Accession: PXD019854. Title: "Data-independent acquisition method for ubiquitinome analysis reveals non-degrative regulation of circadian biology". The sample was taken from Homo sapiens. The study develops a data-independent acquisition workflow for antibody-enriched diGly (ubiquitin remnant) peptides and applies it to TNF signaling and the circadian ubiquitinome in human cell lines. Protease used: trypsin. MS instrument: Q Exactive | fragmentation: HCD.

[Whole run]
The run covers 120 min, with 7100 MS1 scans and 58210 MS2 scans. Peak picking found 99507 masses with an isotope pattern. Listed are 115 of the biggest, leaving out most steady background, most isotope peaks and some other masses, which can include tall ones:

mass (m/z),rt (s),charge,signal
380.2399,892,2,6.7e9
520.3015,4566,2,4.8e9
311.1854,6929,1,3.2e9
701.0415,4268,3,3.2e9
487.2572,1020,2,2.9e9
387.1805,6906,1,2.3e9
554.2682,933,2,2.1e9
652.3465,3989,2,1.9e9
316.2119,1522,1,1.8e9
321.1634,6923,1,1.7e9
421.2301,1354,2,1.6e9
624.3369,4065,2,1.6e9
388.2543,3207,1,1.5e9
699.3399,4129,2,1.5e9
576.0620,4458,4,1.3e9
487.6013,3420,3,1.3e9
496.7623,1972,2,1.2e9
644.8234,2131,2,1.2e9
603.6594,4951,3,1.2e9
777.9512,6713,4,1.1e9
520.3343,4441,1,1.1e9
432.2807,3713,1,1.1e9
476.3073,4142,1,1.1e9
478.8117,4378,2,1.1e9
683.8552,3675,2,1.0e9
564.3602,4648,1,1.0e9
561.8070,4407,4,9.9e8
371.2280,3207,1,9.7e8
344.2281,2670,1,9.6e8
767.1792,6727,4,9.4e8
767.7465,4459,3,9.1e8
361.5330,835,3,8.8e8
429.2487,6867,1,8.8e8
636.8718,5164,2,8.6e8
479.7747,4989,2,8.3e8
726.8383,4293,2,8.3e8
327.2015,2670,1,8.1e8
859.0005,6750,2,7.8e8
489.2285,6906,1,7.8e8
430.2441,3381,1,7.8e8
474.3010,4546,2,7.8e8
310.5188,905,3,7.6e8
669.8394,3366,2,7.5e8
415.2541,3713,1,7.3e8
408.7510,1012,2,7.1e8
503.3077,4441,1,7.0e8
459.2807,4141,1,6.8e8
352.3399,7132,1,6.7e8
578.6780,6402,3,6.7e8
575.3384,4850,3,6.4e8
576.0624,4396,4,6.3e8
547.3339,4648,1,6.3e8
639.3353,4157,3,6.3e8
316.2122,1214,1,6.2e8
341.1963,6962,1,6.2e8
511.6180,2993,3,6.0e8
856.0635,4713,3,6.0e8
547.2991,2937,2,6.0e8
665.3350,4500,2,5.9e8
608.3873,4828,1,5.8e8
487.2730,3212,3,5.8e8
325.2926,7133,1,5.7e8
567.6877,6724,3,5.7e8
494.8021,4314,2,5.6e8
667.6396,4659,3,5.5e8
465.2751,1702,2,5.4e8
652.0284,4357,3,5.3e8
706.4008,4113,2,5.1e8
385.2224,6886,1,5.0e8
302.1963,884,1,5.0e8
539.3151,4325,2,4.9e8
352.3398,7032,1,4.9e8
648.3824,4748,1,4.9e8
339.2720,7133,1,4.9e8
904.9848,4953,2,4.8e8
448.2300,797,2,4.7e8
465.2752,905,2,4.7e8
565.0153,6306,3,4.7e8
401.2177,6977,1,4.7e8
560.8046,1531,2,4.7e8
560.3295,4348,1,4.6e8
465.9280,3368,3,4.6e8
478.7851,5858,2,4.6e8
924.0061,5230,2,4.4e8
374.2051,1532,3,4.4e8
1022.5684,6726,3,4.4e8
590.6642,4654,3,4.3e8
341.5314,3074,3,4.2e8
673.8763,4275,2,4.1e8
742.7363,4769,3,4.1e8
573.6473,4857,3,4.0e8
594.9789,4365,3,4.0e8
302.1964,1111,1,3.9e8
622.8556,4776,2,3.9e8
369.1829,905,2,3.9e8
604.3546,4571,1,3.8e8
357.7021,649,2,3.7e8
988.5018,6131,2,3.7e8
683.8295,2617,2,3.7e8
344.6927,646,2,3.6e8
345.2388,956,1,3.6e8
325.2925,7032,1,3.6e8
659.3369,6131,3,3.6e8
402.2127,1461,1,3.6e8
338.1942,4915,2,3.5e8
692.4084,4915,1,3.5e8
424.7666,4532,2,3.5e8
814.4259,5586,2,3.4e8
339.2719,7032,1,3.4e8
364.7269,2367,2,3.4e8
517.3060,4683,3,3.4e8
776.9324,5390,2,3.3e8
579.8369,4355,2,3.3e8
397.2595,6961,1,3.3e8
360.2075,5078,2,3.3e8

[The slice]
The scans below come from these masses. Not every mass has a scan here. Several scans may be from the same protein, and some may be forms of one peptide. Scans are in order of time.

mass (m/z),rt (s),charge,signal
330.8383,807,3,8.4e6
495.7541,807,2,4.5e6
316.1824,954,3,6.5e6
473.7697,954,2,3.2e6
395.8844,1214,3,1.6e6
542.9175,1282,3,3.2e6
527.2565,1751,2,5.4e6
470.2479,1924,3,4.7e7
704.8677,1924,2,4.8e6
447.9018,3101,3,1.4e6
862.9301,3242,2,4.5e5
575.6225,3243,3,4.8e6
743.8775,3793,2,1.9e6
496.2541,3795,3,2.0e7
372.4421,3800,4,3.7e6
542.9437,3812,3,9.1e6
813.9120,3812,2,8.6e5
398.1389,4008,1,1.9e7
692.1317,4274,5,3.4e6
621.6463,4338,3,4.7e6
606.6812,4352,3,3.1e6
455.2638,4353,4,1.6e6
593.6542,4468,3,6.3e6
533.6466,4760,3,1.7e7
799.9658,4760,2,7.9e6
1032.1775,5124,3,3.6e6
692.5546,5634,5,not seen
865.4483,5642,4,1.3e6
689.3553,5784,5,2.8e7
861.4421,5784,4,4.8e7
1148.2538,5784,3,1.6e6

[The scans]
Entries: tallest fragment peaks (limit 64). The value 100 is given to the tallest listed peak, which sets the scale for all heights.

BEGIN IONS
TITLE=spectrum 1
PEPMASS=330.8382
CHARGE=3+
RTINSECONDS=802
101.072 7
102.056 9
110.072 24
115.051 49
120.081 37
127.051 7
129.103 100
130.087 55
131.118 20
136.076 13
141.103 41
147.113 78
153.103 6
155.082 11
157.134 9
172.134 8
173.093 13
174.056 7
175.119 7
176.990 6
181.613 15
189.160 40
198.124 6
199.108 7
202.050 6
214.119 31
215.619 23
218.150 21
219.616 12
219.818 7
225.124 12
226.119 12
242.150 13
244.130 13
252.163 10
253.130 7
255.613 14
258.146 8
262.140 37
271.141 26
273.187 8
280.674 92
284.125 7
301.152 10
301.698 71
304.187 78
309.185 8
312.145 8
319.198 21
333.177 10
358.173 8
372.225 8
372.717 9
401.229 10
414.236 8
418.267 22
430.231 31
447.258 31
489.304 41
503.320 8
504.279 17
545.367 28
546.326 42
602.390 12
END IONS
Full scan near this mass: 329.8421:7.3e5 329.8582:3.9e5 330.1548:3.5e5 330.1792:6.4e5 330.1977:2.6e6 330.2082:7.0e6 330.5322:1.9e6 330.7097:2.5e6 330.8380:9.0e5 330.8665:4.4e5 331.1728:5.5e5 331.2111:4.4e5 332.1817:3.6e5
Call: K(gg)FGNPGEK - 0.99
From: Probable ATP-dependent RNA helicase DDX5 (DDX5, P17844)
Peak labels: 102.06 = immonium E, 120.08 = immonium F, 129.10 = y1-H2O+, 130.09 = y1-NH3+, 147.11 = y1+, 215.62 = y4++, 258.15 = y2-H2O+, 301.15 = y6++, 333.18 = y3+, 430.23 = y4+

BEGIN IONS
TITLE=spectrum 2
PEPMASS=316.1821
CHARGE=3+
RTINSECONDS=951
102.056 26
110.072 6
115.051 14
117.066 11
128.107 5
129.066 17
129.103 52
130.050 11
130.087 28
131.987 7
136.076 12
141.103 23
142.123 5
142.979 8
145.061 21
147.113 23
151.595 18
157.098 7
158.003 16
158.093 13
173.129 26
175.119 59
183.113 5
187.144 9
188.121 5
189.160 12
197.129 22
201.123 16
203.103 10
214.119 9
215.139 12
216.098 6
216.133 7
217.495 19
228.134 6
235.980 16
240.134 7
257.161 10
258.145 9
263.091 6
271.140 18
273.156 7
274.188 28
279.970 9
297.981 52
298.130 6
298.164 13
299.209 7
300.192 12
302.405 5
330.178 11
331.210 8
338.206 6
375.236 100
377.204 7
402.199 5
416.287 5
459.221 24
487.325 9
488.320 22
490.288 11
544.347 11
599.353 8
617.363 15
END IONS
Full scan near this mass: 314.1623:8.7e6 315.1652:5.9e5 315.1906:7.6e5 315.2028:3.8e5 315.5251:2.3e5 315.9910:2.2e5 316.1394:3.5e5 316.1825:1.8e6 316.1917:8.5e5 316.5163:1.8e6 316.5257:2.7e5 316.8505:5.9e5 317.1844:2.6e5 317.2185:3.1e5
Call: SK(gg)EITVR - 0.99
From: Probable ATP-dependent RNA helicase DDX5 (DDX5, P17844)
Peak labels: 102.06 = immonium E, 158.09 = y1-NH3+, 175.12 = y1+, 188.12 = y3++, 257.16 = y2-NH3+, 274.19 = y2+, 330.18 = b2+, 375.24 = y3+, 459.22 = b3+, 488.32 = y4+, 599.35 = y5-H2O+, 617.36 = y5+

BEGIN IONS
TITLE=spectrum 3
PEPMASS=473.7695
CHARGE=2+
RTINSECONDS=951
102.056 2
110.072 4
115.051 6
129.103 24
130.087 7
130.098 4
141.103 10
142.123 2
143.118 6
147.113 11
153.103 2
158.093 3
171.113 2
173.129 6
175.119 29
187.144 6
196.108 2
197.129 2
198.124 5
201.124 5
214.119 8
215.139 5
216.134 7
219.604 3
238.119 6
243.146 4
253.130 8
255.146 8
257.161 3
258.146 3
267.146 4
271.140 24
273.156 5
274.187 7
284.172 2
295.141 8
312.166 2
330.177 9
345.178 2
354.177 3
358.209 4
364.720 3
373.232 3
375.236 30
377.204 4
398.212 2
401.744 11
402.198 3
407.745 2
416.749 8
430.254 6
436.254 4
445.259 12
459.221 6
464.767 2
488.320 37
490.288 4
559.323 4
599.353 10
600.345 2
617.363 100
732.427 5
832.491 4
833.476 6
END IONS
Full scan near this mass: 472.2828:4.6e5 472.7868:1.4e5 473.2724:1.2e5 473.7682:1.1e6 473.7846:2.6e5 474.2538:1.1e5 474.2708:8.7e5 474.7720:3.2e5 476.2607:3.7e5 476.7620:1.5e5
The same neutral mass as scan 2, in a different charge state and at about the same time. Shared peaks include that scan's b2+, b3+, y1+, y2+, y3+, y4+ and y5+.
Call: SK(gg)EITVR - 0.99
From: Probable ATP-dependent RNA helicase DDX5 (DDX5, P17844)
Peak labels: 102.06 = immonium E, 158.09 = y1-NH3+, 173.13 = TV-CO internal, 175.12 = y1+, 187.14 = IT-CO internal, 197.13 = IT-H2O internal, 201.12 = TV internal, 215.14 = IT internal, 257.16 = y2-NH3+, 274.19 = y2+, 312.17 = b2-H2O+, 330.18 = b2+, 358.21 = y3-NH3+, 375.24 = y3+, 430.25 = y6++, 459.22 = b3+, 464.77 = precursor-H2O++, 488.32 = y4+, 599.35 = y5-H2O+, 617.36 = y5+

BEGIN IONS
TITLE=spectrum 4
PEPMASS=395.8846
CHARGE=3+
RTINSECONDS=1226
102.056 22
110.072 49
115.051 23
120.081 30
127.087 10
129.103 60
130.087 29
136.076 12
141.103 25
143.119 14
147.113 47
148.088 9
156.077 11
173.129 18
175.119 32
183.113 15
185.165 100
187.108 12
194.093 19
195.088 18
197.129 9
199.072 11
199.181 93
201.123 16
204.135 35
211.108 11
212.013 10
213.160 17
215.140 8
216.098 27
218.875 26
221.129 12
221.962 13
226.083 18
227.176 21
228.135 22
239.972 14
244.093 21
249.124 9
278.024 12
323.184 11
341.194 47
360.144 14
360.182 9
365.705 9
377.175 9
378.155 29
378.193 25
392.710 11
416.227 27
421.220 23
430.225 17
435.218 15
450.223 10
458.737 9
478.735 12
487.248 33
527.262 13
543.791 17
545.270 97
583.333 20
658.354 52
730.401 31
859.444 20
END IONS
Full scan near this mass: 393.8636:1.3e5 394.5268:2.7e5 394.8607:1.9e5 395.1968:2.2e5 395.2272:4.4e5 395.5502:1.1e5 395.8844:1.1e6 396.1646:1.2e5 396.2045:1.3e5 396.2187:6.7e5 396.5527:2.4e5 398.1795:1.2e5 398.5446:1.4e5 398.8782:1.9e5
Call: VLNEFK(gg)HGK - 0.99
From: Probable ATP-dependent RNA helicase DDX5 (DDX5, P17844)
Peak labels: 102.06 = immonium E, 110.07 = immonium H, 120.08 = immonium F, 129.10 = y1-H2O+, 130.09 = y1-NH3+, 147.11 = y1+, 185.17 = a2+, 187.11 = y2-NH3+, 204.14 = y2+, 213.16 = b2+, 323.18 = y3-H2O+, 341.19 = y3+, 365.71 = y5++, 421.22 = y6-H2O++, 430.23 = y6++, 478.74 = y7-NH3++, 487.25 = y7++, 543.79 = y8++, 583.33 = y4+, 730.40 = y5+, 859.44 = y6+

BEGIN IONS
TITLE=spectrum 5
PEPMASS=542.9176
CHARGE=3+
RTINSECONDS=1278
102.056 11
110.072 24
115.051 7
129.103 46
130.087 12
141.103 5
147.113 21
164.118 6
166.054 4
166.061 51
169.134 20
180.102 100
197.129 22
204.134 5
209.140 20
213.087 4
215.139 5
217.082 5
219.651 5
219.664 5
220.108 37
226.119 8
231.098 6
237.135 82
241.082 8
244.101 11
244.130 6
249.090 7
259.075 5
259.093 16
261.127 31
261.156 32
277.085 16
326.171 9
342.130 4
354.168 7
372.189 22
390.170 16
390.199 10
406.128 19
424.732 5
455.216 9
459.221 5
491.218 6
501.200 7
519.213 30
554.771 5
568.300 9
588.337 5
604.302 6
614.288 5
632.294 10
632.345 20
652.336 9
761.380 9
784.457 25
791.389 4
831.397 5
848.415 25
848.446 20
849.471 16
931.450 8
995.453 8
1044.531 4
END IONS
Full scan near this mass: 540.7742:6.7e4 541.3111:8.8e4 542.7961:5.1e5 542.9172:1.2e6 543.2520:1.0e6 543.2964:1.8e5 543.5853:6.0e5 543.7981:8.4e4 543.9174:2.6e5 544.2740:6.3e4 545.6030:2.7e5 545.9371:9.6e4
Call: LM(ox)EEIM(ox)SEK(gg)ENK - 0.99
From: Probable ATP-dependent RNA helicase DDX5 (DDX5, P17844)
Peak labels: 102.06 = immonium E, 129.10 = y1-H2O+, 130.09 = y1-NH3+, 147.11 = y1+, 197.13 = b2-CH4SO+, 244.13 = y2-NH3+, 261.13 = b2+, 261.16 = y2+, 326.17 = b3-CH4SO+, 372.19 = y3-H2O+, 390.17 = b3+, 390.20 = y3+, 406.13 = M(ox)EE internal, 455.22 = b4-CH4SO+, 459.22 = SEK(gg) internal, 491.22 = a4+, 501.20 = b4-H2O+, 519.21 = b4+, 554.77 = y8++, 568.30 = b5-CH4SO+, 604.30 = a5+, 614.29 = b5-H2O+, 632.29 = b5+, 761.38 = y5+, 848.42 = y6+, 931.45 = y7-CH4SO+, 995.45 = y7+, 1044.53 = y8-CH4SO+

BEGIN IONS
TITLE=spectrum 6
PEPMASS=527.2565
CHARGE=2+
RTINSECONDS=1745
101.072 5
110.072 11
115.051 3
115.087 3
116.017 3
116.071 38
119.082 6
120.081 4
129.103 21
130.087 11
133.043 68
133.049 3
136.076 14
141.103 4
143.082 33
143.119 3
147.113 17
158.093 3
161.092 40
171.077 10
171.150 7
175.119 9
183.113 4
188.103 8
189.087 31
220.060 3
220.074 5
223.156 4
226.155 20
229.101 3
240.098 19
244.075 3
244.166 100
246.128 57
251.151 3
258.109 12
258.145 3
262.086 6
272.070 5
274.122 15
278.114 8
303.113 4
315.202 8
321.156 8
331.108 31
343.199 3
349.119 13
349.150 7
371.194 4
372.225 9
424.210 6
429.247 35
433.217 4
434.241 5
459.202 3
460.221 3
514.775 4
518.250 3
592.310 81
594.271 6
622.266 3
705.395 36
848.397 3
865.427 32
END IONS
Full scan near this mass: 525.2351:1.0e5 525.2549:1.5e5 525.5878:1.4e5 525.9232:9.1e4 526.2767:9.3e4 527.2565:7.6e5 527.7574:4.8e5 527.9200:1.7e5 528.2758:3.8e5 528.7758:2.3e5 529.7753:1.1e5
Call: STC(cam)IYGGAPK - 0.99
From: Probable ATP-dependent RNA helicase DDX5 (DDX5, P17844) (or a close relative)
Peak labels: 115.05 = GG internal, 129.10 = y1-H2O+, 130.09 = y1-NH3+, 133.04 = immonium C(cam), 136.08 = immonium Y, 147.11 = y1+, 161.09 = a2+, 171.08 = b2-H2O+, 189.09 = b2+, 226.16 = y2-H2O+, 244.08 = TC(cam)-H2O internal, 244.17 = y2+, 246.13 = C(cam)I-CO internal, 262.09 = TC(cam) internal, 274.12 = C(cam)I internal, 278.11 = YGG internal, 315.20 = y3+, 331.11 = b3-H2O+, 349.12 = b3+, 349.15 = YGGA internal, 372.23 = y4+, 429.25 = y5+, 433.22 = y8++, 518.25 = precursor-H2O++, 592.31 = y6+, 705.40 = y7+, 848.40 = y8-NH3+, 865.43 = y8+

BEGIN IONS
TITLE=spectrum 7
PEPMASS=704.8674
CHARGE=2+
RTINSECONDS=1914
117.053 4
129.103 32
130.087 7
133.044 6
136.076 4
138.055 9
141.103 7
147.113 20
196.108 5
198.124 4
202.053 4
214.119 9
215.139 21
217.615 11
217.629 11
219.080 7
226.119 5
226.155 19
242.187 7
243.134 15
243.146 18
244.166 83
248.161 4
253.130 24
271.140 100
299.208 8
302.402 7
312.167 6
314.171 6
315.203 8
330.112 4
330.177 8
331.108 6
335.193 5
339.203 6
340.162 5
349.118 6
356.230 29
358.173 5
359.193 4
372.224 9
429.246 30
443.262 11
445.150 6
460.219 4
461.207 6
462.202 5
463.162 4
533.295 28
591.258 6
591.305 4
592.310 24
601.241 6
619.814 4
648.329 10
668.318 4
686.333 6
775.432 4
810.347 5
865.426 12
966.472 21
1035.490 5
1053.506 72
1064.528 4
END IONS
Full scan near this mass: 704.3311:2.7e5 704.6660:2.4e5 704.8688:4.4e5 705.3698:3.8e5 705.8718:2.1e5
Relative to scan 6, this peptide measures about 355.22 Da heavier. The peaks in common include that scan's y1+, y2+, y3+, y4+, y5+, y6+ and y8+.
Call: LK(gg)STC(cam)IYGGAPK - 0.99
From: Probable ATP-dependent RNA helicase DDX5 (DDX5, P17844) (or a close relative)
Peak labels: 129.10 = y1-H2O+, 130.09 = y1-NH3+, 133.04 = immonium C(cam), 136.08 = immonium Y, 147.11 = y1+, 226.12 = GAP internal, 226.16 = y2-H2O+, 244.17 = y2+, 312.17 = K(gg)S-H2O internal, 315.20 = y3+, 330.18 = K(gg)S internal, 331.11 = STC(cam)-H2O internal, 339.20 = b2-NH3+, 349.12 = STC(cam) internal, 356.23 = b2+, 372.22 = y4+, 429.25 = y5+, 443.26 = b3+, 462.20 = STC(cam)I internal, 591.26 = K(gg)STC(cam) internal, 592.31 = y6+, 648.33 = y11++, 686.33 = b5-H2O+, 865.43 = y8+, 966.47 = y9+, 1035.49 = y10-H2O+, 1053.51 = y10+

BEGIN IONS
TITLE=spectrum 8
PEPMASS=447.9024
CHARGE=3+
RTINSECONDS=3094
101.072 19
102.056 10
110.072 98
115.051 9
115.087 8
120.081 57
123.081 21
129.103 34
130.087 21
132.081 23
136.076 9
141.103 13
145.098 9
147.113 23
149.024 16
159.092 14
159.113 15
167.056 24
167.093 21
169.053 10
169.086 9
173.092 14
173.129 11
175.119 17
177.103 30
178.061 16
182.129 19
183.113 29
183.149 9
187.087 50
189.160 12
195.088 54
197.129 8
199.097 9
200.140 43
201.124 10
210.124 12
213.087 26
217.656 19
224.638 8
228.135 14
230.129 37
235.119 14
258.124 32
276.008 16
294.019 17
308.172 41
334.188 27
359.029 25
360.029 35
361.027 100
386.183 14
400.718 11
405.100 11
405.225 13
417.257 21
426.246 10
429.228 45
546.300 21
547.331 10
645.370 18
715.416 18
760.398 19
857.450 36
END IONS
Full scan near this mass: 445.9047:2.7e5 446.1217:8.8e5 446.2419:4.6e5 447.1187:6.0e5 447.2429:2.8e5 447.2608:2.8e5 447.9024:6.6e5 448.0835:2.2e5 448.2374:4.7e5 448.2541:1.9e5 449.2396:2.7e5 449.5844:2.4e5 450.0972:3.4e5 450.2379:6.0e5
Call: AWQVPDVEK(gg)R - 0.99
From: Modulator of apoptosis 1 (MOAP1, Q96BY2)
Peak labels: 101.07 = immonium Q, 102.06 = immonium E, 159.09 = immonium W, 175.12 = y1+, 230.13 = a2+, 258.12 = b2+, 386.18 = b3+, 417.26 = y2+, 429.23 = y6++, 546.30 = y3+, 645.37 = y4+, 760.40 = y5+, 857.45 = y6+

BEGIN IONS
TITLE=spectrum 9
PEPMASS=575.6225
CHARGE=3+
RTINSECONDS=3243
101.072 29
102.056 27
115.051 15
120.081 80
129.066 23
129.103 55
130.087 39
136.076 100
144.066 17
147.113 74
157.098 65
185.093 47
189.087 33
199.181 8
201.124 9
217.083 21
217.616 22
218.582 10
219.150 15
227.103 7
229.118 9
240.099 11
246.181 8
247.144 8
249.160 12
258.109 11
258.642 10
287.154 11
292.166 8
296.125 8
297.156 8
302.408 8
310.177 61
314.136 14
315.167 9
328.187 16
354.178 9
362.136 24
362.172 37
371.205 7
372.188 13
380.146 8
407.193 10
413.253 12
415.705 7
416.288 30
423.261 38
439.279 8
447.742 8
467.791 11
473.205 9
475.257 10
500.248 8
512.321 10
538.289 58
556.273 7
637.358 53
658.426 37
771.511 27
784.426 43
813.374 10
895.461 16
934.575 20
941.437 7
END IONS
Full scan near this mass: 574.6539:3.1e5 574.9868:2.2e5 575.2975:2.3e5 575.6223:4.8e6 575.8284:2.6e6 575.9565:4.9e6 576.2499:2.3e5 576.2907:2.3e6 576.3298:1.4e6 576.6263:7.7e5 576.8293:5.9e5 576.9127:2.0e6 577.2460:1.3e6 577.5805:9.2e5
Call: SPEK(gg)QEQFVDLYK - 0.99
From: Endoplasmic reticulum transmembrane helix translocase (ATP13A1, Q9HD20)
Peak labels: 101.07 = immonium Q, 102.06 = immonium E, 120.08 = immonium F, 129.10 = y1-H2O+, 130.09 = y1-NH3+, 136.08 = immonium Y, 147.11 = y1+, 157.10 = a2+, 185.09 = b2+, 201.12 = DL-CO internal, 219.15 = FV-CO internal, 227.10 = PE internal, 229.12 = DL internal, 240.10 = QE-H2O internal, 247.14 = FV internal, 258.11 = QE internal, 292.17 = y2-H2O+, 296.13 = b3-H2O+, 310.18 = y2+, 314.14 = b3+, 328.19 = VDL internal, 354.18 = EK(gg)-H2O internal, 362.17 = FVD internal, 371.21 = K(gg)Q internal, 372.19 = EK(gg) internal, 407.19 = b6++, 423.26 = y3+, 447.74 = y7-H2O++, 475.26 = FVDL internal, 500.25 = EK(gg)Q internal, 538.29 = y4+, 556.27 = b4+, 637.36 = y5+, 784.43 = y6+, 813.37 = b6+, 895.46 = y7-NH3+, 941.44 = b7+

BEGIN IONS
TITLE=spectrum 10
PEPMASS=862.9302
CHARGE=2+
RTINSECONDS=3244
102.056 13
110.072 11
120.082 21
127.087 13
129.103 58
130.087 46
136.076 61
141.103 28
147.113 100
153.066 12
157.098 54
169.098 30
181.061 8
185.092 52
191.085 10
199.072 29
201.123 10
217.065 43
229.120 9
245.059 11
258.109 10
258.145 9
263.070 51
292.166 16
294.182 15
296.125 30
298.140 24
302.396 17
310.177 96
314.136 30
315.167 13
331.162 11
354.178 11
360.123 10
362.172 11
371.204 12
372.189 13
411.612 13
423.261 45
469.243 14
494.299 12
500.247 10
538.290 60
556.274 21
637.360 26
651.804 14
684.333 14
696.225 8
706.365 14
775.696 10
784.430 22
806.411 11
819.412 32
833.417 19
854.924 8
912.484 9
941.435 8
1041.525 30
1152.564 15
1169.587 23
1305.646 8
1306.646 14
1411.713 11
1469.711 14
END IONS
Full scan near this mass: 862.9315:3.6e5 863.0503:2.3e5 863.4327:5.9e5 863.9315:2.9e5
Same neutral mass as scan 9, at another charge and at about the same time. Recurring here: scan 9's b4+, b7+, y1+, y2+, y3+, y4+, y5+ and y6+.
Call: SPEK(gg)QEQFVDLYK - 0.99
From: Endoplasmic reticulum transmembrane helix translocase (ATP13A1, Q9HD20)
Peak labels: 102.06 = immonium E, 120.08 = immonium F, 129.10 = y1-H2O+, 130.09 = y1-NH3+, 136.08 = immonium Y, 147.11 = y1+, 157.10 = a2+, 185.09 = b2+, 201.12 = DL-CO internal, 229.12 = DL internal, 258.11 = QE internal, 292.17 = y2-H2O+, 296.13 = b3-H2O+, 310.18 = y2+, 314.14 = b3+, 354.18 = EK(gg)-H2O internal, 362.17 = FVD internal, 371.20 = K(gg)Q internal, 372.19 = EK(gg) internal, 423.26 = y3+, 469.24 = PEK(gg) internal, 500.25 = EK(gg)Q internal, 538.29 = y4+, 556.27 = b4+, 637.36 = y5+, 651.80 = b10++, 684.33 = b5+, 706.37 = y10++, 784.43 = y6+, 819.41 = y12++, 912.48 = y7+, 941.44 = b7+, 1041.53 = y8+, 1152.56 = y9-NH3+, 1169.59 = y9+, 1411.71 = y10+

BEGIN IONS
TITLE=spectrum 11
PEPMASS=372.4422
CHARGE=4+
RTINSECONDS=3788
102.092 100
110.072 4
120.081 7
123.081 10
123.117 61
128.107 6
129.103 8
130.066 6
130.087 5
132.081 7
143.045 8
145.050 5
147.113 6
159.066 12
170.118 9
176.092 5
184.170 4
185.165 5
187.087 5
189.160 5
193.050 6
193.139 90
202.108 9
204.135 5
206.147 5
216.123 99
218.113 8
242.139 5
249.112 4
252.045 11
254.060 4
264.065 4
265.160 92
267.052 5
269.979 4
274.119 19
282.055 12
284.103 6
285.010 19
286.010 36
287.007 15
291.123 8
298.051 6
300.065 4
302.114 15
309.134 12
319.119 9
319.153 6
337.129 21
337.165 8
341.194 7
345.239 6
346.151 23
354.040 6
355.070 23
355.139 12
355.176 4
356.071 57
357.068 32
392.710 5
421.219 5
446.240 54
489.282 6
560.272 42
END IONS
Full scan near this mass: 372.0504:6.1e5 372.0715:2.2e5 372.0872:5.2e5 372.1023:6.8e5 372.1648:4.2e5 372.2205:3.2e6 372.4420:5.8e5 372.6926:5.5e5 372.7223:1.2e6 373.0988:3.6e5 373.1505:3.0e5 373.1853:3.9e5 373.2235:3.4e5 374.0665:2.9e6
Relative to scan 4, this peptide measures about 301.11 Da heavier. Recurring here: scan 4's y1+, y2+ and y3+.
Call: DWVLNEFK(gg)HGK - 0.90
From: Probable ATP-dependent RNA helicase DDX5 (DDX5, P17844)
Peak labels: 110.07 = immonium H, 120.08 = immonium F, 129.10 = y1-H2O+, 130.09 = y1-NH3+, 147.11 = y1+, 204.14 = y2+, 274.12 = a2+, 284.10 = b2-H2O+, 302.11 = b2+, 341.19 = y3+, 421.22 = y6-H2O++

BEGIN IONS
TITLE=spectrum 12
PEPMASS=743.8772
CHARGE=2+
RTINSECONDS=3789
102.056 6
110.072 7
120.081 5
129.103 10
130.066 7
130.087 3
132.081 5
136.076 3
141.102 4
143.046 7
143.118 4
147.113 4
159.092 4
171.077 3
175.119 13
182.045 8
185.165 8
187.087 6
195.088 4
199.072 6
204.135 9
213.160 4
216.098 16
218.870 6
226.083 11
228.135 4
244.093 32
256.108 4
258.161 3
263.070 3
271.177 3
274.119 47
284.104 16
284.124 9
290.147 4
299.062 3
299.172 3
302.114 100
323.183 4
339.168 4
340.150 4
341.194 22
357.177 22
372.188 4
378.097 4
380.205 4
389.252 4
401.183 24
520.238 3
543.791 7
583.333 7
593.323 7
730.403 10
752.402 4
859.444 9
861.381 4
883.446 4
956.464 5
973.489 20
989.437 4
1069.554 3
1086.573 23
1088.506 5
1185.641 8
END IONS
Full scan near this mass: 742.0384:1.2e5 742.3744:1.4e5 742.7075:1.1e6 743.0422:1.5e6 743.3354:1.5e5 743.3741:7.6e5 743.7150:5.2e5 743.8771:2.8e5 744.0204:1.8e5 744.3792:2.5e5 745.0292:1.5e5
The same neutral mass as scan 11, at another charge and at about the same time. Shared peaks include scan 11's b2+, y1+, y2+ and y3+.
Call: DWVLNEFK(gg)HGK - 0.99
From: Probable ATP-dependent RNA helicase DDX5 (DDX5, P17844)
Peak labels: 102.06 = immonium E, 110.07 = immonium H, 120.08 = immonium F, 129.10 = y1-H2O+, 130.09 = y1-NH3+, 147.11 = y1+, 159.09 = immonium W, 185.17 = VL-CO internal, 195.09 = HG internal, 204.14 = y2+, 213.16 = VL internal, 216.10 = NE-CO internal, 226.08 = NE-H2O internal, 228.14 = LN internal, 244.09 = NE internal, 274.12 = a2+, 284.10 = b2-H2O+, 302.11 = b2+, 323.18 = y3-H2O+, 339.17 = LNE-H2O internal, 341.19 = y3+, 357.18 = LNE internal, 380.21 = K(gg)H internal, 401.18 = b3+, 543.79 = y8++, 583.33 = y4+, 593.32 = y9++, 730.40 = y5+, 859.44 = y6+, 956.46 = y7-NH3+, 973.49 = y7+, 1069.55 = y8-NH3+, 1086.57 = y8+, 1185.64 = y9+

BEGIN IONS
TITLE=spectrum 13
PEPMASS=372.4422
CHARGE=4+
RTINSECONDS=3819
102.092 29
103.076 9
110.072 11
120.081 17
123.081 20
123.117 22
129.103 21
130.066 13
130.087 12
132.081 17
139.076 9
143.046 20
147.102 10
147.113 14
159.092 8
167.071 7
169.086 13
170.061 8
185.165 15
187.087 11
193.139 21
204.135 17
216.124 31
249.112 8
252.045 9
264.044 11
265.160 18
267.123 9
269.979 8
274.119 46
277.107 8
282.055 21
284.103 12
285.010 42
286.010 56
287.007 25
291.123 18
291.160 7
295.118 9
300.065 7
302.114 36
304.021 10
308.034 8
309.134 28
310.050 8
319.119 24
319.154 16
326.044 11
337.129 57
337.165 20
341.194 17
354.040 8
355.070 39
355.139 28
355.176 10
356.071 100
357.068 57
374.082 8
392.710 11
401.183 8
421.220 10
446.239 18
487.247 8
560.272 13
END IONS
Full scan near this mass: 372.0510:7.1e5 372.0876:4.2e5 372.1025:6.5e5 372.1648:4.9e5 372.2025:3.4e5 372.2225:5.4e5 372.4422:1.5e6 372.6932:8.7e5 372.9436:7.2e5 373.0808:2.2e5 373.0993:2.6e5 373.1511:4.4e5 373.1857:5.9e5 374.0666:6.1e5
Same precursor as scan 11. Shared peaks include scan 11's b2+, y1+, y2+ and y3+.
Call: DWVLNEFK(gg)HGK - 0.99
From: Probable ATP-dependent RNA helicase DDX5 (DDX5, P17844)
Peak labels: 110.07 = immonium H, 120.08 = immonium F, 129.10 = y1-H2O+, 130.09 = y1-NH3+, 147.11 = y1+, 159.09 = immonium W, 204.14 = y2+, 274.12 = a2+, 284.10 = b2-H2O+, 302.11 = b2+, 341.19 = y3+, 401.18 = b3+, 421.22 = y6-H2O++, 487.25 = y7++

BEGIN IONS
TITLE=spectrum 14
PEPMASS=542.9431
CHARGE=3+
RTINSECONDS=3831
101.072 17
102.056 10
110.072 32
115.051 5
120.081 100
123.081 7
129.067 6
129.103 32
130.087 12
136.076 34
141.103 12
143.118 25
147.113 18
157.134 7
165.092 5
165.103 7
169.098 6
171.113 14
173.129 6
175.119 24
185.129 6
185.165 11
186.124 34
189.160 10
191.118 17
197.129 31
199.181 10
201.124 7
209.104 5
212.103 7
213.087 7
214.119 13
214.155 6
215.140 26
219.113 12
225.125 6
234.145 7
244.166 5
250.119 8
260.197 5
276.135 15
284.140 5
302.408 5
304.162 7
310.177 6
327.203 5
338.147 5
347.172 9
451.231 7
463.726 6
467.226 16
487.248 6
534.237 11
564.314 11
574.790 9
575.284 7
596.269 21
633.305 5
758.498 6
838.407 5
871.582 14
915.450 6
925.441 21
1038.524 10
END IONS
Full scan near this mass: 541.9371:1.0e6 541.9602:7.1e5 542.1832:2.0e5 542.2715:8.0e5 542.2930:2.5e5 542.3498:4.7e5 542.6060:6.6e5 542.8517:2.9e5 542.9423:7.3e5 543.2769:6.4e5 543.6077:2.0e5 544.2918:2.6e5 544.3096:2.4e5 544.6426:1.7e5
Call: ELAFQISK(gg)EYER - 0.99
From: Spliceosome RNA helicase DDX39B (DDX39B, Q13838) (or a close relative)
Peak labels: 101.07 = immonium Q, 102.06 = a1+, 120.08 = immonium F, 136.08 = immonium Y, 175.12 = y1+, 215.14 = a2+, 225.13 = b2-H2O+, 304.16 = y2+, 347.17 = AFQ internal, 467.23 = y3+, 574.79 = y8-H2O++, 575.28 = y8-NH3++, 596.27 = y4+, 838.41 = y5+, 925.44 = y6+, 1038.52 = y7+

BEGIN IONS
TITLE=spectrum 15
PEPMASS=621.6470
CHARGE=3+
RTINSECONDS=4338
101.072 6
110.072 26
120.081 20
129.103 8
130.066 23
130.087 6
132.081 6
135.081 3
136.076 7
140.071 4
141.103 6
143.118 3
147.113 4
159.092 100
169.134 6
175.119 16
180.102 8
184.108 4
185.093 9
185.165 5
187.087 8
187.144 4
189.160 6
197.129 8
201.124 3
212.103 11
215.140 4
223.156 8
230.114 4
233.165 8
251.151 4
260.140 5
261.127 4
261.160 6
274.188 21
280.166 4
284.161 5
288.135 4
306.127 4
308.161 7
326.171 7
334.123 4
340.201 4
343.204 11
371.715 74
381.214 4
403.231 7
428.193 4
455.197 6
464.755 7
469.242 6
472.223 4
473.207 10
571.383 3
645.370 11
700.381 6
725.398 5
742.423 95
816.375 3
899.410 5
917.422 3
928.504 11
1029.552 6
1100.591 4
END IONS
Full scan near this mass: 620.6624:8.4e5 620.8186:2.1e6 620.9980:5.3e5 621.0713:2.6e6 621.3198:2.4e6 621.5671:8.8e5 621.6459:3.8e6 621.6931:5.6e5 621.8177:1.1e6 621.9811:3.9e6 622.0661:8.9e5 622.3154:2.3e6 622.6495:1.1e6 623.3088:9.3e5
Call: QTLM(ox)WSATWPK(gg)EVR - 0.99
From: Probable ATP-dependent RNA helicase DDX5 (DDX5, P17844) (or a close relative)
Peak labels: 101.07 = a1+, 159.09 = immonium W, 175.12 = y1+, 187.14 = TL-CO internal, 197.13 = TL-H2O internal, 212.10 = b2-H2O+, 215.14 = TL internal, 230.11 = b2+, 260.14 = TW-CO internal, 261.13 = LM(ox) internal, 274.19 = y2+, 288.14 = TW internal, 306.13 = M(ox)W-CO internal, 326.17 = b3-NH3+, 334.12 = M(ox)W internal, 340.20 = PK(gg) internal, 371.72 = y5++, 403.23 = y3+, 464.76 = y6++, 469.24 = PK(gg)E internal, 472.22 = b4-H2O+, 473.21 = b4-NH3+, 645.37 = y4+, 725.40 = y5-NH3+, 742.42 = y5+, 816.38 = b7-H2O+, 917.42 = b8-H2O+, 928.50 = y6+, 1029.55 = y7+, 1100.59 = y8+

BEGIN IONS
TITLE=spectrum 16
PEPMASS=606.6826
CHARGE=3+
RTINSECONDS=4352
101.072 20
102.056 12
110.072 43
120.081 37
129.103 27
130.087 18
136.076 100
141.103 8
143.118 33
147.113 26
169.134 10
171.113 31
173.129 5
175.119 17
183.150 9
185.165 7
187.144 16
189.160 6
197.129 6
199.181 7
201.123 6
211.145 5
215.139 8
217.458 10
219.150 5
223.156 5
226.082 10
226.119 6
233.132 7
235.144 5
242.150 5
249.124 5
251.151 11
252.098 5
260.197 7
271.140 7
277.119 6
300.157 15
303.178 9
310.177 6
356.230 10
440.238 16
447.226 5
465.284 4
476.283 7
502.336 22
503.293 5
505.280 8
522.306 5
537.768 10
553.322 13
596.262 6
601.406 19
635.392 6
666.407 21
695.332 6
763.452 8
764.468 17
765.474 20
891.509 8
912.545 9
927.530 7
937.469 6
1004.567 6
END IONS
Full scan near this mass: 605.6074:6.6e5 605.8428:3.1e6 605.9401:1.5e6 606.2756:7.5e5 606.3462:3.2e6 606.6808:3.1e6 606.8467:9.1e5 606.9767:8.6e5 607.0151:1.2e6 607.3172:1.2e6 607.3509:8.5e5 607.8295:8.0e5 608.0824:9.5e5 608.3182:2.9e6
Call: LTLHGLQQYYVK(gg)LK - 0.99
From: Spliceosome RNA helicase DDX39B (DDX39B, Q13838) (or a close relative)
Peak labels: 101.07 = immonium Q, 110.07 = immonium H, 129.10 = y1-H2O+, 130.09 = y1-NH3+, 136.08 = immonium Y, 147.11 = y1+, 187.14 = a2+, 197.13 = b2-H2O+, 215.14 = b2+, 260.20 = y2+, 465.28 = b4+, 502.34 = y3+, 505.28 = YVK(gg) internal, 522.31 = b5+, 601.41 = y4+, 635.39 = b6+, 763.45 = b7+, 764.47 = y5+, 891.51 = b8+, 927.53 = y6+

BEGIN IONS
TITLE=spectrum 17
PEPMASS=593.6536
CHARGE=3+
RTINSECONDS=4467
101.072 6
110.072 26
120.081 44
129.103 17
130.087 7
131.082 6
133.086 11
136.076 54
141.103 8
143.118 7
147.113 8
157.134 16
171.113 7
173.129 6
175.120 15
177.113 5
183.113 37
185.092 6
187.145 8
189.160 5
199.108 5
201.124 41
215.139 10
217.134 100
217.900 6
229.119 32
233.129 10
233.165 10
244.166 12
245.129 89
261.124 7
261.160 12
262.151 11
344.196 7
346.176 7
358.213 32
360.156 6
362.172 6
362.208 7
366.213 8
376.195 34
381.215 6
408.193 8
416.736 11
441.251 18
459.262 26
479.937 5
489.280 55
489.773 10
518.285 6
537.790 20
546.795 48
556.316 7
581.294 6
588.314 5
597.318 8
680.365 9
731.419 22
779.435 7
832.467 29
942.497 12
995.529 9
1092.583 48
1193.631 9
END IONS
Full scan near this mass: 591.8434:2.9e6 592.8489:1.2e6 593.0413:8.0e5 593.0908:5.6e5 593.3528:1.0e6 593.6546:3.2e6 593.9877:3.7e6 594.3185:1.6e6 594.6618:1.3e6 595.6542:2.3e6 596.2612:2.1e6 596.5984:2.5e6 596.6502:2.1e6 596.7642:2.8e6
Call: LDPFLTPYTK(gg)INSR - 0.99
From: LINE-1 retrotransposable element ORF2 protein (O00370)
Peak labels: 120.08 = immonium F, 136.08 = immonium Y, 171.11 = TP-CO internal, 175.12 = y1+, 187.15 = LT-CO internal, 199.11 = TP internal, 201.12 = a2+, 215.14 = LT internal, 217.13 = PF-CO internal, 229.12 = b2+, 233.13 = PY-CO internal, 233.17 = FL-CO internal, 245.13 = PF internal, 261.12 = PY internal, 261.16 = FL internal, 262.15 = y2+, 344.20 = TK(gg) internal, 358.21 = PFL internal, 360.16 = DPF internal, 362.17 = TPY internal, 362.21 = FLT internal, 366.21 = y5++, 376.20 = y3+, 416.74 = y6++, 459.26 = PFLT internal, 489.28 = y4+, 537.79 = y8-H2O++, 546.80 = y8++, 556.32 = PFLTP internal, 588.31 = y9-H2O++, 597.32 = y9++, 731.42 = y5+, 832.47 = y6+, 995.53 = y7+, 1092.58 = y8+, 1193.63 = y9+

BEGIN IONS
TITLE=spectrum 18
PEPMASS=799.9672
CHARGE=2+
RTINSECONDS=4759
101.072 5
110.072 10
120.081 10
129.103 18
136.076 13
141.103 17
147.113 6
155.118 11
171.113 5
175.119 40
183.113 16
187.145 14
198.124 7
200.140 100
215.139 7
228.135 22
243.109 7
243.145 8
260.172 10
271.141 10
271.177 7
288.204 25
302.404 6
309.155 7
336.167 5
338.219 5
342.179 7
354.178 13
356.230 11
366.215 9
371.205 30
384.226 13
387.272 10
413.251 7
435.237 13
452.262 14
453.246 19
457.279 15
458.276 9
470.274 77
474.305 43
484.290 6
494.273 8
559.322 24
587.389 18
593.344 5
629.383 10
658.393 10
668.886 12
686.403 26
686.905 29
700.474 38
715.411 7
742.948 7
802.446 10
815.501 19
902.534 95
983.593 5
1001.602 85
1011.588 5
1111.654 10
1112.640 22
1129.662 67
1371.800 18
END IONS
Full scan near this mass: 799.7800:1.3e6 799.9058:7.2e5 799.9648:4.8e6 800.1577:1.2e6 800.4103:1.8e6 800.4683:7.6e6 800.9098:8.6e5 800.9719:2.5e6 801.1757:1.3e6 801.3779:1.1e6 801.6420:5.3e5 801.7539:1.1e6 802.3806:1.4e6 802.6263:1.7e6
Call: NIK(gg)QVSDLISVLR - 0.99
From: Probable ATP-dependent RNA helicase DDX5 (DDX5, P17844)
Peak labels: 101.07 = immonium Q, 175.12 = y1+, 200.14 = a2+, 228.14 = b2+, 271.18 = y2-NH3+, 288.20 = y2+, 356.23 = IK(gg) internal, 371.21 = K(gg)Q internal, 387.27 = y3+, 452.26 = b3-H2O+, 453.25 = b3-NH3+, 457.28 = y4-NH3+, 470.27 = b3+, 474.31 = y4+, 484.29 = IK(gg)Q internal, 587.39 = y5+, 686.40 = y11++, 686.91 = y11++ iso1, 700.47 = y6+, 742.95 = y12++, 815.50 = y7+, 902.53 = y8+, 983.59 = y9-H2O+, 1001.60 = y9+, 1111.65 = y10-H2O+, 1112.64 = y10-NH3+, 1129.66 = y10+, 1371.80 = y11+

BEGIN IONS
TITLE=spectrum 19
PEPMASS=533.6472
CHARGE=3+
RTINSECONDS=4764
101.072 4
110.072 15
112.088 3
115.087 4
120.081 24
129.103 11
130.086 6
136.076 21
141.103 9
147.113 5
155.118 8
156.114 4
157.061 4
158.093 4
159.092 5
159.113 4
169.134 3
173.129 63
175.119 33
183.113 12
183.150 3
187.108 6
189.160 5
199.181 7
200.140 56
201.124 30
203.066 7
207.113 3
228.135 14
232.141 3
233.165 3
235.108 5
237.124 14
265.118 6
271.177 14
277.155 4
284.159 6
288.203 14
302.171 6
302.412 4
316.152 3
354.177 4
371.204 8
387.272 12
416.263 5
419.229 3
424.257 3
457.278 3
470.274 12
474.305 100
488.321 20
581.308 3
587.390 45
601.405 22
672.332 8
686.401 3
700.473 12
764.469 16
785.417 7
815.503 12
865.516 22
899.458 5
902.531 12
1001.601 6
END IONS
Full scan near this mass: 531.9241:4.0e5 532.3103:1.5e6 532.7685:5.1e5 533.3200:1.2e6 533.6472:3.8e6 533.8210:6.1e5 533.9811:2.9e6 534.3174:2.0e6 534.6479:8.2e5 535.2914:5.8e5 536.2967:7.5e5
Same neutral mass as scan 18, at another charge and at about the same time. A modification may sit on another residue here, which would move the fragments between the two sites. Shared peaks include that scan's y2+, y3+, y4+, y5+, y6+, y7+, y8+ and y9+.
Call: NNIKQVSDLISVLR - 0.55; else NINKQVSDLISVLR - 0.40
From: Probable ATP-dependent RNA helicase DDX5 (DDX5, P17844), if the peptide is right
Peak labels (top candidate): 101.07 = immonium Q, 112.09 = immonium R-NH3, 158.09 = y1-NH3+, 175.12 = y1+, 271.18 = y2-NH3+, 288.20 = y2+, 316.15 = SDL internal, 387.27 = y3+, 457.28 = y4-NH3+, 470.27 = b4+, 474.31 = y4+, 581.31 = b5-NH3+, 587.39 = y5+, 700.47 = y6+, 815.50 = y7+, 899.46 = b8+, 902.53 = y8+, 1001.60 = y9+

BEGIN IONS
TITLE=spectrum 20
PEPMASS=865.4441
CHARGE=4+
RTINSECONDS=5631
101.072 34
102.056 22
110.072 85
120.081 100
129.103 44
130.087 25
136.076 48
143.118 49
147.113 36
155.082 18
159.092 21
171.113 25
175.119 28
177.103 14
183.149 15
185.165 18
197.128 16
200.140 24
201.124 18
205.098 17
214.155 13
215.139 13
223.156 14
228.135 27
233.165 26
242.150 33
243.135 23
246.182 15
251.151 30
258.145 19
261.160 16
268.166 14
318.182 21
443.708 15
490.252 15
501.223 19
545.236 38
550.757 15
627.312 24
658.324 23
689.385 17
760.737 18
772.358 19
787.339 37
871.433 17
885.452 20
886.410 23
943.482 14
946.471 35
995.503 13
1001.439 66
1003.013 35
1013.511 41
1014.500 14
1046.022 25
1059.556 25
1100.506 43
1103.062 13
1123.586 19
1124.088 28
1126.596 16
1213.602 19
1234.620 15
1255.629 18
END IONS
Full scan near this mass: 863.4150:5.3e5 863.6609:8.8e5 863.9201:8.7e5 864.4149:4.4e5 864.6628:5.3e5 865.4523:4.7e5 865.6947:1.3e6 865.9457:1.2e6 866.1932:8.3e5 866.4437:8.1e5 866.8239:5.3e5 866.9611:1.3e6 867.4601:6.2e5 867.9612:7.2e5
Call: DYIH(ox)INIGALELSANHNILQIVDVC(cam)HDVEK - 0.70
From: Probable ATP-dependent RNA helicase DDX5 (DDX5, P17844), if the peptide is right
Peak labels: 101.07 = immonium Q, 102.06 = immonium E, 110.07 = immonium H, 129.10 = y1-H2O+, 130.09 = y1-NH3+, 136.08 = immonium Y, 143.12 = IG-CO internal, 147.11 = y1+, 171.11 = IG internal, 200.14 = IN-CO internal, 201.12 = LS internal, 214.16 = LQ-CO internal, 215.14 = LE-CO internal, 228.14 = IN internal, 242.15 = LQ internal, 243.14 = LE internal, 258.15 = y2-H2O+, 443.71 = y7++, 490.25 = y4+, 501.22 = y8++, 545.24 = b4+, 550.76 = y9++, 627.31 = y5+, 658.32 = b5+, 772.36 = b6+, 787.34 = y6+, 885.45 = b7+, 886.41 = y7+, 946.47 = b17++, 995.50 = b9-H2O+, 1001.44 = y8+, 1003.01 = b18++, 1013.51 = b9+, 1046.02 = y18++, 1059.56 = b19++, 1100.51 = y9+, 1123.59 = b20++, 1124.09 = b20++ iso1, 1126.60 = b10+, 1213.60 = y10+, 1255.63 = b11+

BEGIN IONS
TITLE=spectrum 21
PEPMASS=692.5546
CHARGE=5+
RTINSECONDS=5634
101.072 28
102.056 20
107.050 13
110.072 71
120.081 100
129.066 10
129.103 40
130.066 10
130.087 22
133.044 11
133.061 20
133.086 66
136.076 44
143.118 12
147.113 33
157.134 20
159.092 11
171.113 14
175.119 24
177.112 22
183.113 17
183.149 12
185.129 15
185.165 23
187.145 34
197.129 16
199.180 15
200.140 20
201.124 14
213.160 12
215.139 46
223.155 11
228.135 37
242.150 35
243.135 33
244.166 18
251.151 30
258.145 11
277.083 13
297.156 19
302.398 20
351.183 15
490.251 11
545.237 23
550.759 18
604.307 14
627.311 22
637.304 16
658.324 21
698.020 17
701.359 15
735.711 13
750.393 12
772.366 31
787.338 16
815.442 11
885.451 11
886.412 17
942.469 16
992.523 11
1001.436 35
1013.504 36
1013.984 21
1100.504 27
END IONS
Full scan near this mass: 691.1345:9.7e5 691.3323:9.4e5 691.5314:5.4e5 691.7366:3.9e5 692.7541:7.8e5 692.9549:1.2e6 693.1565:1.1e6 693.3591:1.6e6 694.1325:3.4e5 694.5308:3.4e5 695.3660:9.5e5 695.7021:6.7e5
Call: DYIH(ox)INIGALELSANHNILQIVDVC(cam)HDVEK - 0.35
From: Probable ATP-dependent RNA helicase DDX5 (DDX5, P17844), if the peptide is right
Peak labels: 101.07 = immonium Q, 102.06 = immonium E, 110.07 = immonium H, 129.10 = y1-H2O+, 130.07 = y2-NH3++, 130.09 = y1-NH3+, 133.04 = immonium C(cam), 136.08 = immonium Y, 147.11 = y1+, 242.15 = IGA internal, 258.15 = y2-H2O+, 490.25 = y4+, 545.24 = b4+, 550.76 = y9++, 627.31 = y5+, 658.32 = b5+, 772.37 = b6+, 787.34 = y6+, 885.45 = b7+, 886.41 = y7+, 942.47 = b8+, 1001.44 = y8+, 1013.50 = b9+, 1100.50 = y9+

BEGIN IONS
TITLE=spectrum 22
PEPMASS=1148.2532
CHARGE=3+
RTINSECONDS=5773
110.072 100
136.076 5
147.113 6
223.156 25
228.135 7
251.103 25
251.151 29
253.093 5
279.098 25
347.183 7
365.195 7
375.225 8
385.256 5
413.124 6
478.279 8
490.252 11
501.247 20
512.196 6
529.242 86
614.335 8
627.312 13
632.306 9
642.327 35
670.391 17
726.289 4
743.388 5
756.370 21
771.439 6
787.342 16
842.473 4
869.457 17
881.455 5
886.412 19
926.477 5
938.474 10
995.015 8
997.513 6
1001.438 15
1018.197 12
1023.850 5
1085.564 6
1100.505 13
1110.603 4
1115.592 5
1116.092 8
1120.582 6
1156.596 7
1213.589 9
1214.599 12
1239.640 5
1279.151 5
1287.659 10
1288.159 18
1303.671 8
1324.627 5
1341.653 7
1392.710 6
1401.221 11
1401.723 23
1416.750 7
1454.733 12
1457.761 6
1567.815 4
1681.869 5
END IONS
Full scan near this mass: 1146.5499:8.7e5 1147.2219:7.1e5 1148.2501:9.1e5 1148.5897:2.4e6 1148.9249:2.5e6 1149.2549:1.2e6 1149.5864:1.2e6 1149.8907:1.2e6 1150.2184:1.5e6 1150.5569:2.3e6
Call: DYIHINIGALELSANHNILQIVDVC(cam)HDVEK - 0.99
From: Probable ATP-dependent RNA helicase DDX5 (DDX5, P17844)
Peak labels: 110.07 = immonium H, 136.08 = immonium Y, 147.11 = y1+, 223.16 = IH-CO internal, 228.14 = IN internal, 251.10 = a2+, 251.15 = IH internal, 253.09 = HD internal, 279.10 = b2+, 365.20 = HIN internal, 375.23 = y3+, 413.12 = C(cam)HD internal, 478.28 = IHIN internal, 490.25 = y4+, 501.25 = a4+, 512.20 = DVC(cam)H internal, 529.24 = b4+, 614.34 = a5+, 627.31 = y5+, 642.33 = b5+, 756.37 = b6+, 787.34 = y6+, 869.46 = b7+, 881.46 = b16++, 886.41 = y7+, 926.48 = b8+, 938.47 = b17++, 995.02 = b18++, 997.51 = b9+, 1001.44 = y8+, 1100.51 = y9+, 1110.60 = b10+, 1115.59 = b20++, 1116.09 = b20++ iso1, 1213.59 = y10+, 1214.60 = y10+ iso1, 1239.64 = b11+, 1287.66 = y23++, 1288.16 = y23++ iso1, 1324.63 = y11-NH3+, 1341.65 = y11+, 1392.71 = y25-NH3++, 1401.22 = y25++, 1401.72 = y25++ iso1, 1454.73 = y12+, 1457.76 = y26++, 1567.82 = y13+, 1681.87 = y14+
Apparently also in the isolation window: GAGSYTIMVLFADQATPTSPIR, charge 2, m/z 1148.59; its peaks: 385.26 = y3+, 670.39 = y6+, 771.44 = y7+, 842.47 = y8+, 1085.56 = y10+, 1156.60 = y11+, 1303.67 = y12+, 1416.75 = y13+

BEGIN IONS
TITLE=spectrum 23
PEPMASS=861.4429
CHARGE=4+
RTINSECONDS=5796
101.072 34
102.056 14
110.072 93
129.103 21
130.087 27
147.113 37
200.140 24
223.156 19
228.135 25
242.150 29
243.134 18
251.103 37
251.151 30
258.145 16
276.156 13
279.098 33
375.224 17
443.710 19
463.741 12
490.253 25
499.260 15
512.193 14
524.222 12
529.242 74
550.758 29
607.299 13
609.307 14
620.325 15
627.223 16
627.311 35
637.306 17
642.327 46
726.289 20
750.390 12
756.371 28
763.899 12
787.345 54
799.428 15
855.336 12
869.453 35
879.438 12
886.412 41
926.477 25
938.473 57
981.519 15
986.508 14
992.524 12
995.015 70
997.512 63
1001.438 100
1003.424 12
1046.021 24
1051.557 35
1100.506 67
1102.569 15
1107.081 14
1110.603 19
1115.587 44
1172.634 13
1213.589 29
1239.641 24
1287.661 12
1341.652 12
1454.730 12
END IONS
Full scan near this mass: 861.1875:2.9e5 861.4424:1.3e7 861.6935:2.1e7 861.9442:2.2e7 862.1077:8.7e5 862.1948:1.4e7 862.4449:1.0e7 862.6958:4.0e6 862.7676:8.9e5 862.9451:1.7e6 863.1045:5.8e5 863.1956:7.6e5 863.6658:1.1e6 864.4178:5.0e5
Same neutral mass as scan 22, at another charge and at about the same time. The peaks in common include scan 22's y6+, y7+, y8+, y9+, y10+, y11+, y12+ and y23++.
Call: DYIHINIGALELSANHNILQIVDVC(cam)HDVEK - 0.99
From: Probable ATP-dependent RNA helicase DDX5 (DDX5, P17844)
Peak labels: 101.07 = immonium Q, 102.06 = immonium E, 110.07 = immonium H, 129.10 = y1-H2O+, 130.09 = y1-NH3+, 147.11 = y1+, 200.14 = IN-CO internal, 223.16 = IH-CO internal, 228.14 = IN internal, 242.15 = LQ internal, 243.13 = LE internal, 251.10 = a2+, 251.15 = IH internal, 258.15 = y2-H2O+, 276.16 = y2+, 279.10 = b2+, 375.22 = y3+, 443.71 = y7++, 463.74 = b8++, 490.25 = y4+, 499.26 = b9++, 512.19 = DVC(cam)H internal, 529.24 = b4+, 550.76 = y9++, 607.30 = y10++, 609.31 = y5-H2O+, 620.33 = b11++, 627.31 = y5+, 642.33 = b5+, 756.37 = b6+, 787.35 = y6+, 869.45 = b7+, 886.41 = y7+, 926.48 = b8+, 938.47 = b17++, 986.51 = b18-NH3++, 995.02 = b18++, 997.51 = b9+, 1001.44 = y8+, 1046.02 = y18++, 1051.56 = b19++, 1100.51 = y9+, 1102.57 = y19++, 1107.08 = b20-NH3++, 1110.60 = b10+, 1115.59 = b20++, 1213.59 = y10+, 1239.64 = b11+, 1287.66 = y23++, 1341.65 = y11+, 1454.73 = y12+

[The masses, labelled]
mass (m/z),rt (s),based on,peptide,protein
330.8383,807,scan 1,K(gg)FGNPGEK,DDX5
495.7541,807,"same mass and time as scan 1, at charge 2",K(gg)FGNPGEK,DDX5
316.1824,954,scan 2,SK(gg)EITVR,DDX5
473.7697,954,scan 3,SK(gg)EITVR,DDX5
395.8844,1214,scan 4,VLNEFK(gg)HGK,DDX5
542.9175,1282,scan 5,LM(ox)EEIM(ox)SEK(gg)ENK,DDX5
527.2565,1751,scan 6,STC(cam)IYGGAPK,DDX5 (or a close relative)
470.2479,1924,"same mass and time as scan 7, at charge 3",LK(gg)STC(cam)IYGGAPK,DDX5 (or a close relative)
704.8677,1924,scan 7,LK(gg)STC(cam)IYGGAPK,DDX5 (or a close relative)
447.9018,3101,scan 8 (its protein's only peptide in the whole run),AWQVPDVEK(gg)R,MOAP1 (rests on one peptide)
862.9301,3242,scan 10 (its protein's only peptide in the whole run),SPEK(gg)QEQFVDLYK,ATP13A1 (rests on one peptide)
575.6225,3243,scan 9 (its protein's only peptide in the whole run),SPEK(gg)QEQFVDLYK,ATP13A1 (rests on one peptide)
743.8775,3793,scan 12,DWVLNEFK(gg)HGK,DDX5
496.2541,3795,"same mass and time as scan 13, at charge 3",DWVLNEFK(gg)HGK,DDX5
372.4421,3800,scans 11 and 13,DWVLNEFK(gg)HGK,DDX5
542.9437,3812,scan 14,ELAFQISK(gg)EYER,DDX39B (or a close relative)
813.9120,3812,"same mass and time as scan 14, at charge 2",ELAFQISK(gg)EYER,DDX39B (or a close relative)
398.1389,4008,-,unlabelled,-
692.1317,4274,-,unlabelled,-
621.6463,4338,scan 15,QTLM(ox)WSATWPK(gg)EVR,DDX5 (or a close relative)
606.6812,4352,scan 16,LTLHGLQQYYVK(gg)LK,DDX39B (or a close relative)
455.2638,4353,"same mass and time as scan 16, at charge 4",LTLHGLQQYYVK(gg)LK,DDX39B (or a close relative)
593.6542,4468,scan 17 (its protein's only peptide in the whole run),LDPFLTPYTK(gg)INSR,LINE-1 retrotransposable element ORF2 protein (O00370) (rests on one peptide)
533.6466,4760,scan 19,NNIKQVSDLISVLR (uncertain),"DDX5, if the peptide is right"
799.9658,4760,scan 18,NIK(gg)QVSDLISVLR,DDX5
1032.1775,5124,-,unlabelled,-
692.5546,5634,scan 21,DYIH(ox)INIGALELSANHNILQIVDVC(cam)HDVEK (only a guess),"DDX5, if the peptide is right"
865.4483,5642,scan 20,DYIH(ox)INIGALELSANHNILQIVDVC(cam)HDVEK (uncertain),"DDX5, if the peptide is right"
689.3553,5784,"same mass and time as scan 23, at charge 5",DYIHINIGALELSANHNILQIVDVC(cam)HDVEK,DDX5
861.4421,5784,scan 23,DYIHINIGALELSANHNILQIVDVC(cam)HDVEK,DDX5
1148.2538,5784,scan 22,DYIHINIGALELSANHNILQIVDVC(cam)HDVEK,DDX5

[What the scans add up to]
- Scans 1, 2, 3, 4, 5, 6, 7, 11, 12, 13, 15, 18, 22 and 23: 10 peptides of Probable ATP-dependent RNA helicase DDX5 (DDX5, P17844). These scans cover residues 33-40, 79-85, 196-207, 274-287, 296-325, 332-343, 381-391 and 449-461 of its 614 residues. 3 of the peptides could also come from a close relative. Scans 19, 20 and 21 may belong here too.
- Scans 14 and 16: 2 peptides of Spliceosome RNA helicase DDX39B (DDX39B, Q13838). These scans cover residues 124-135 and 257-270 of its 428 residues. Each could also come from a close relative.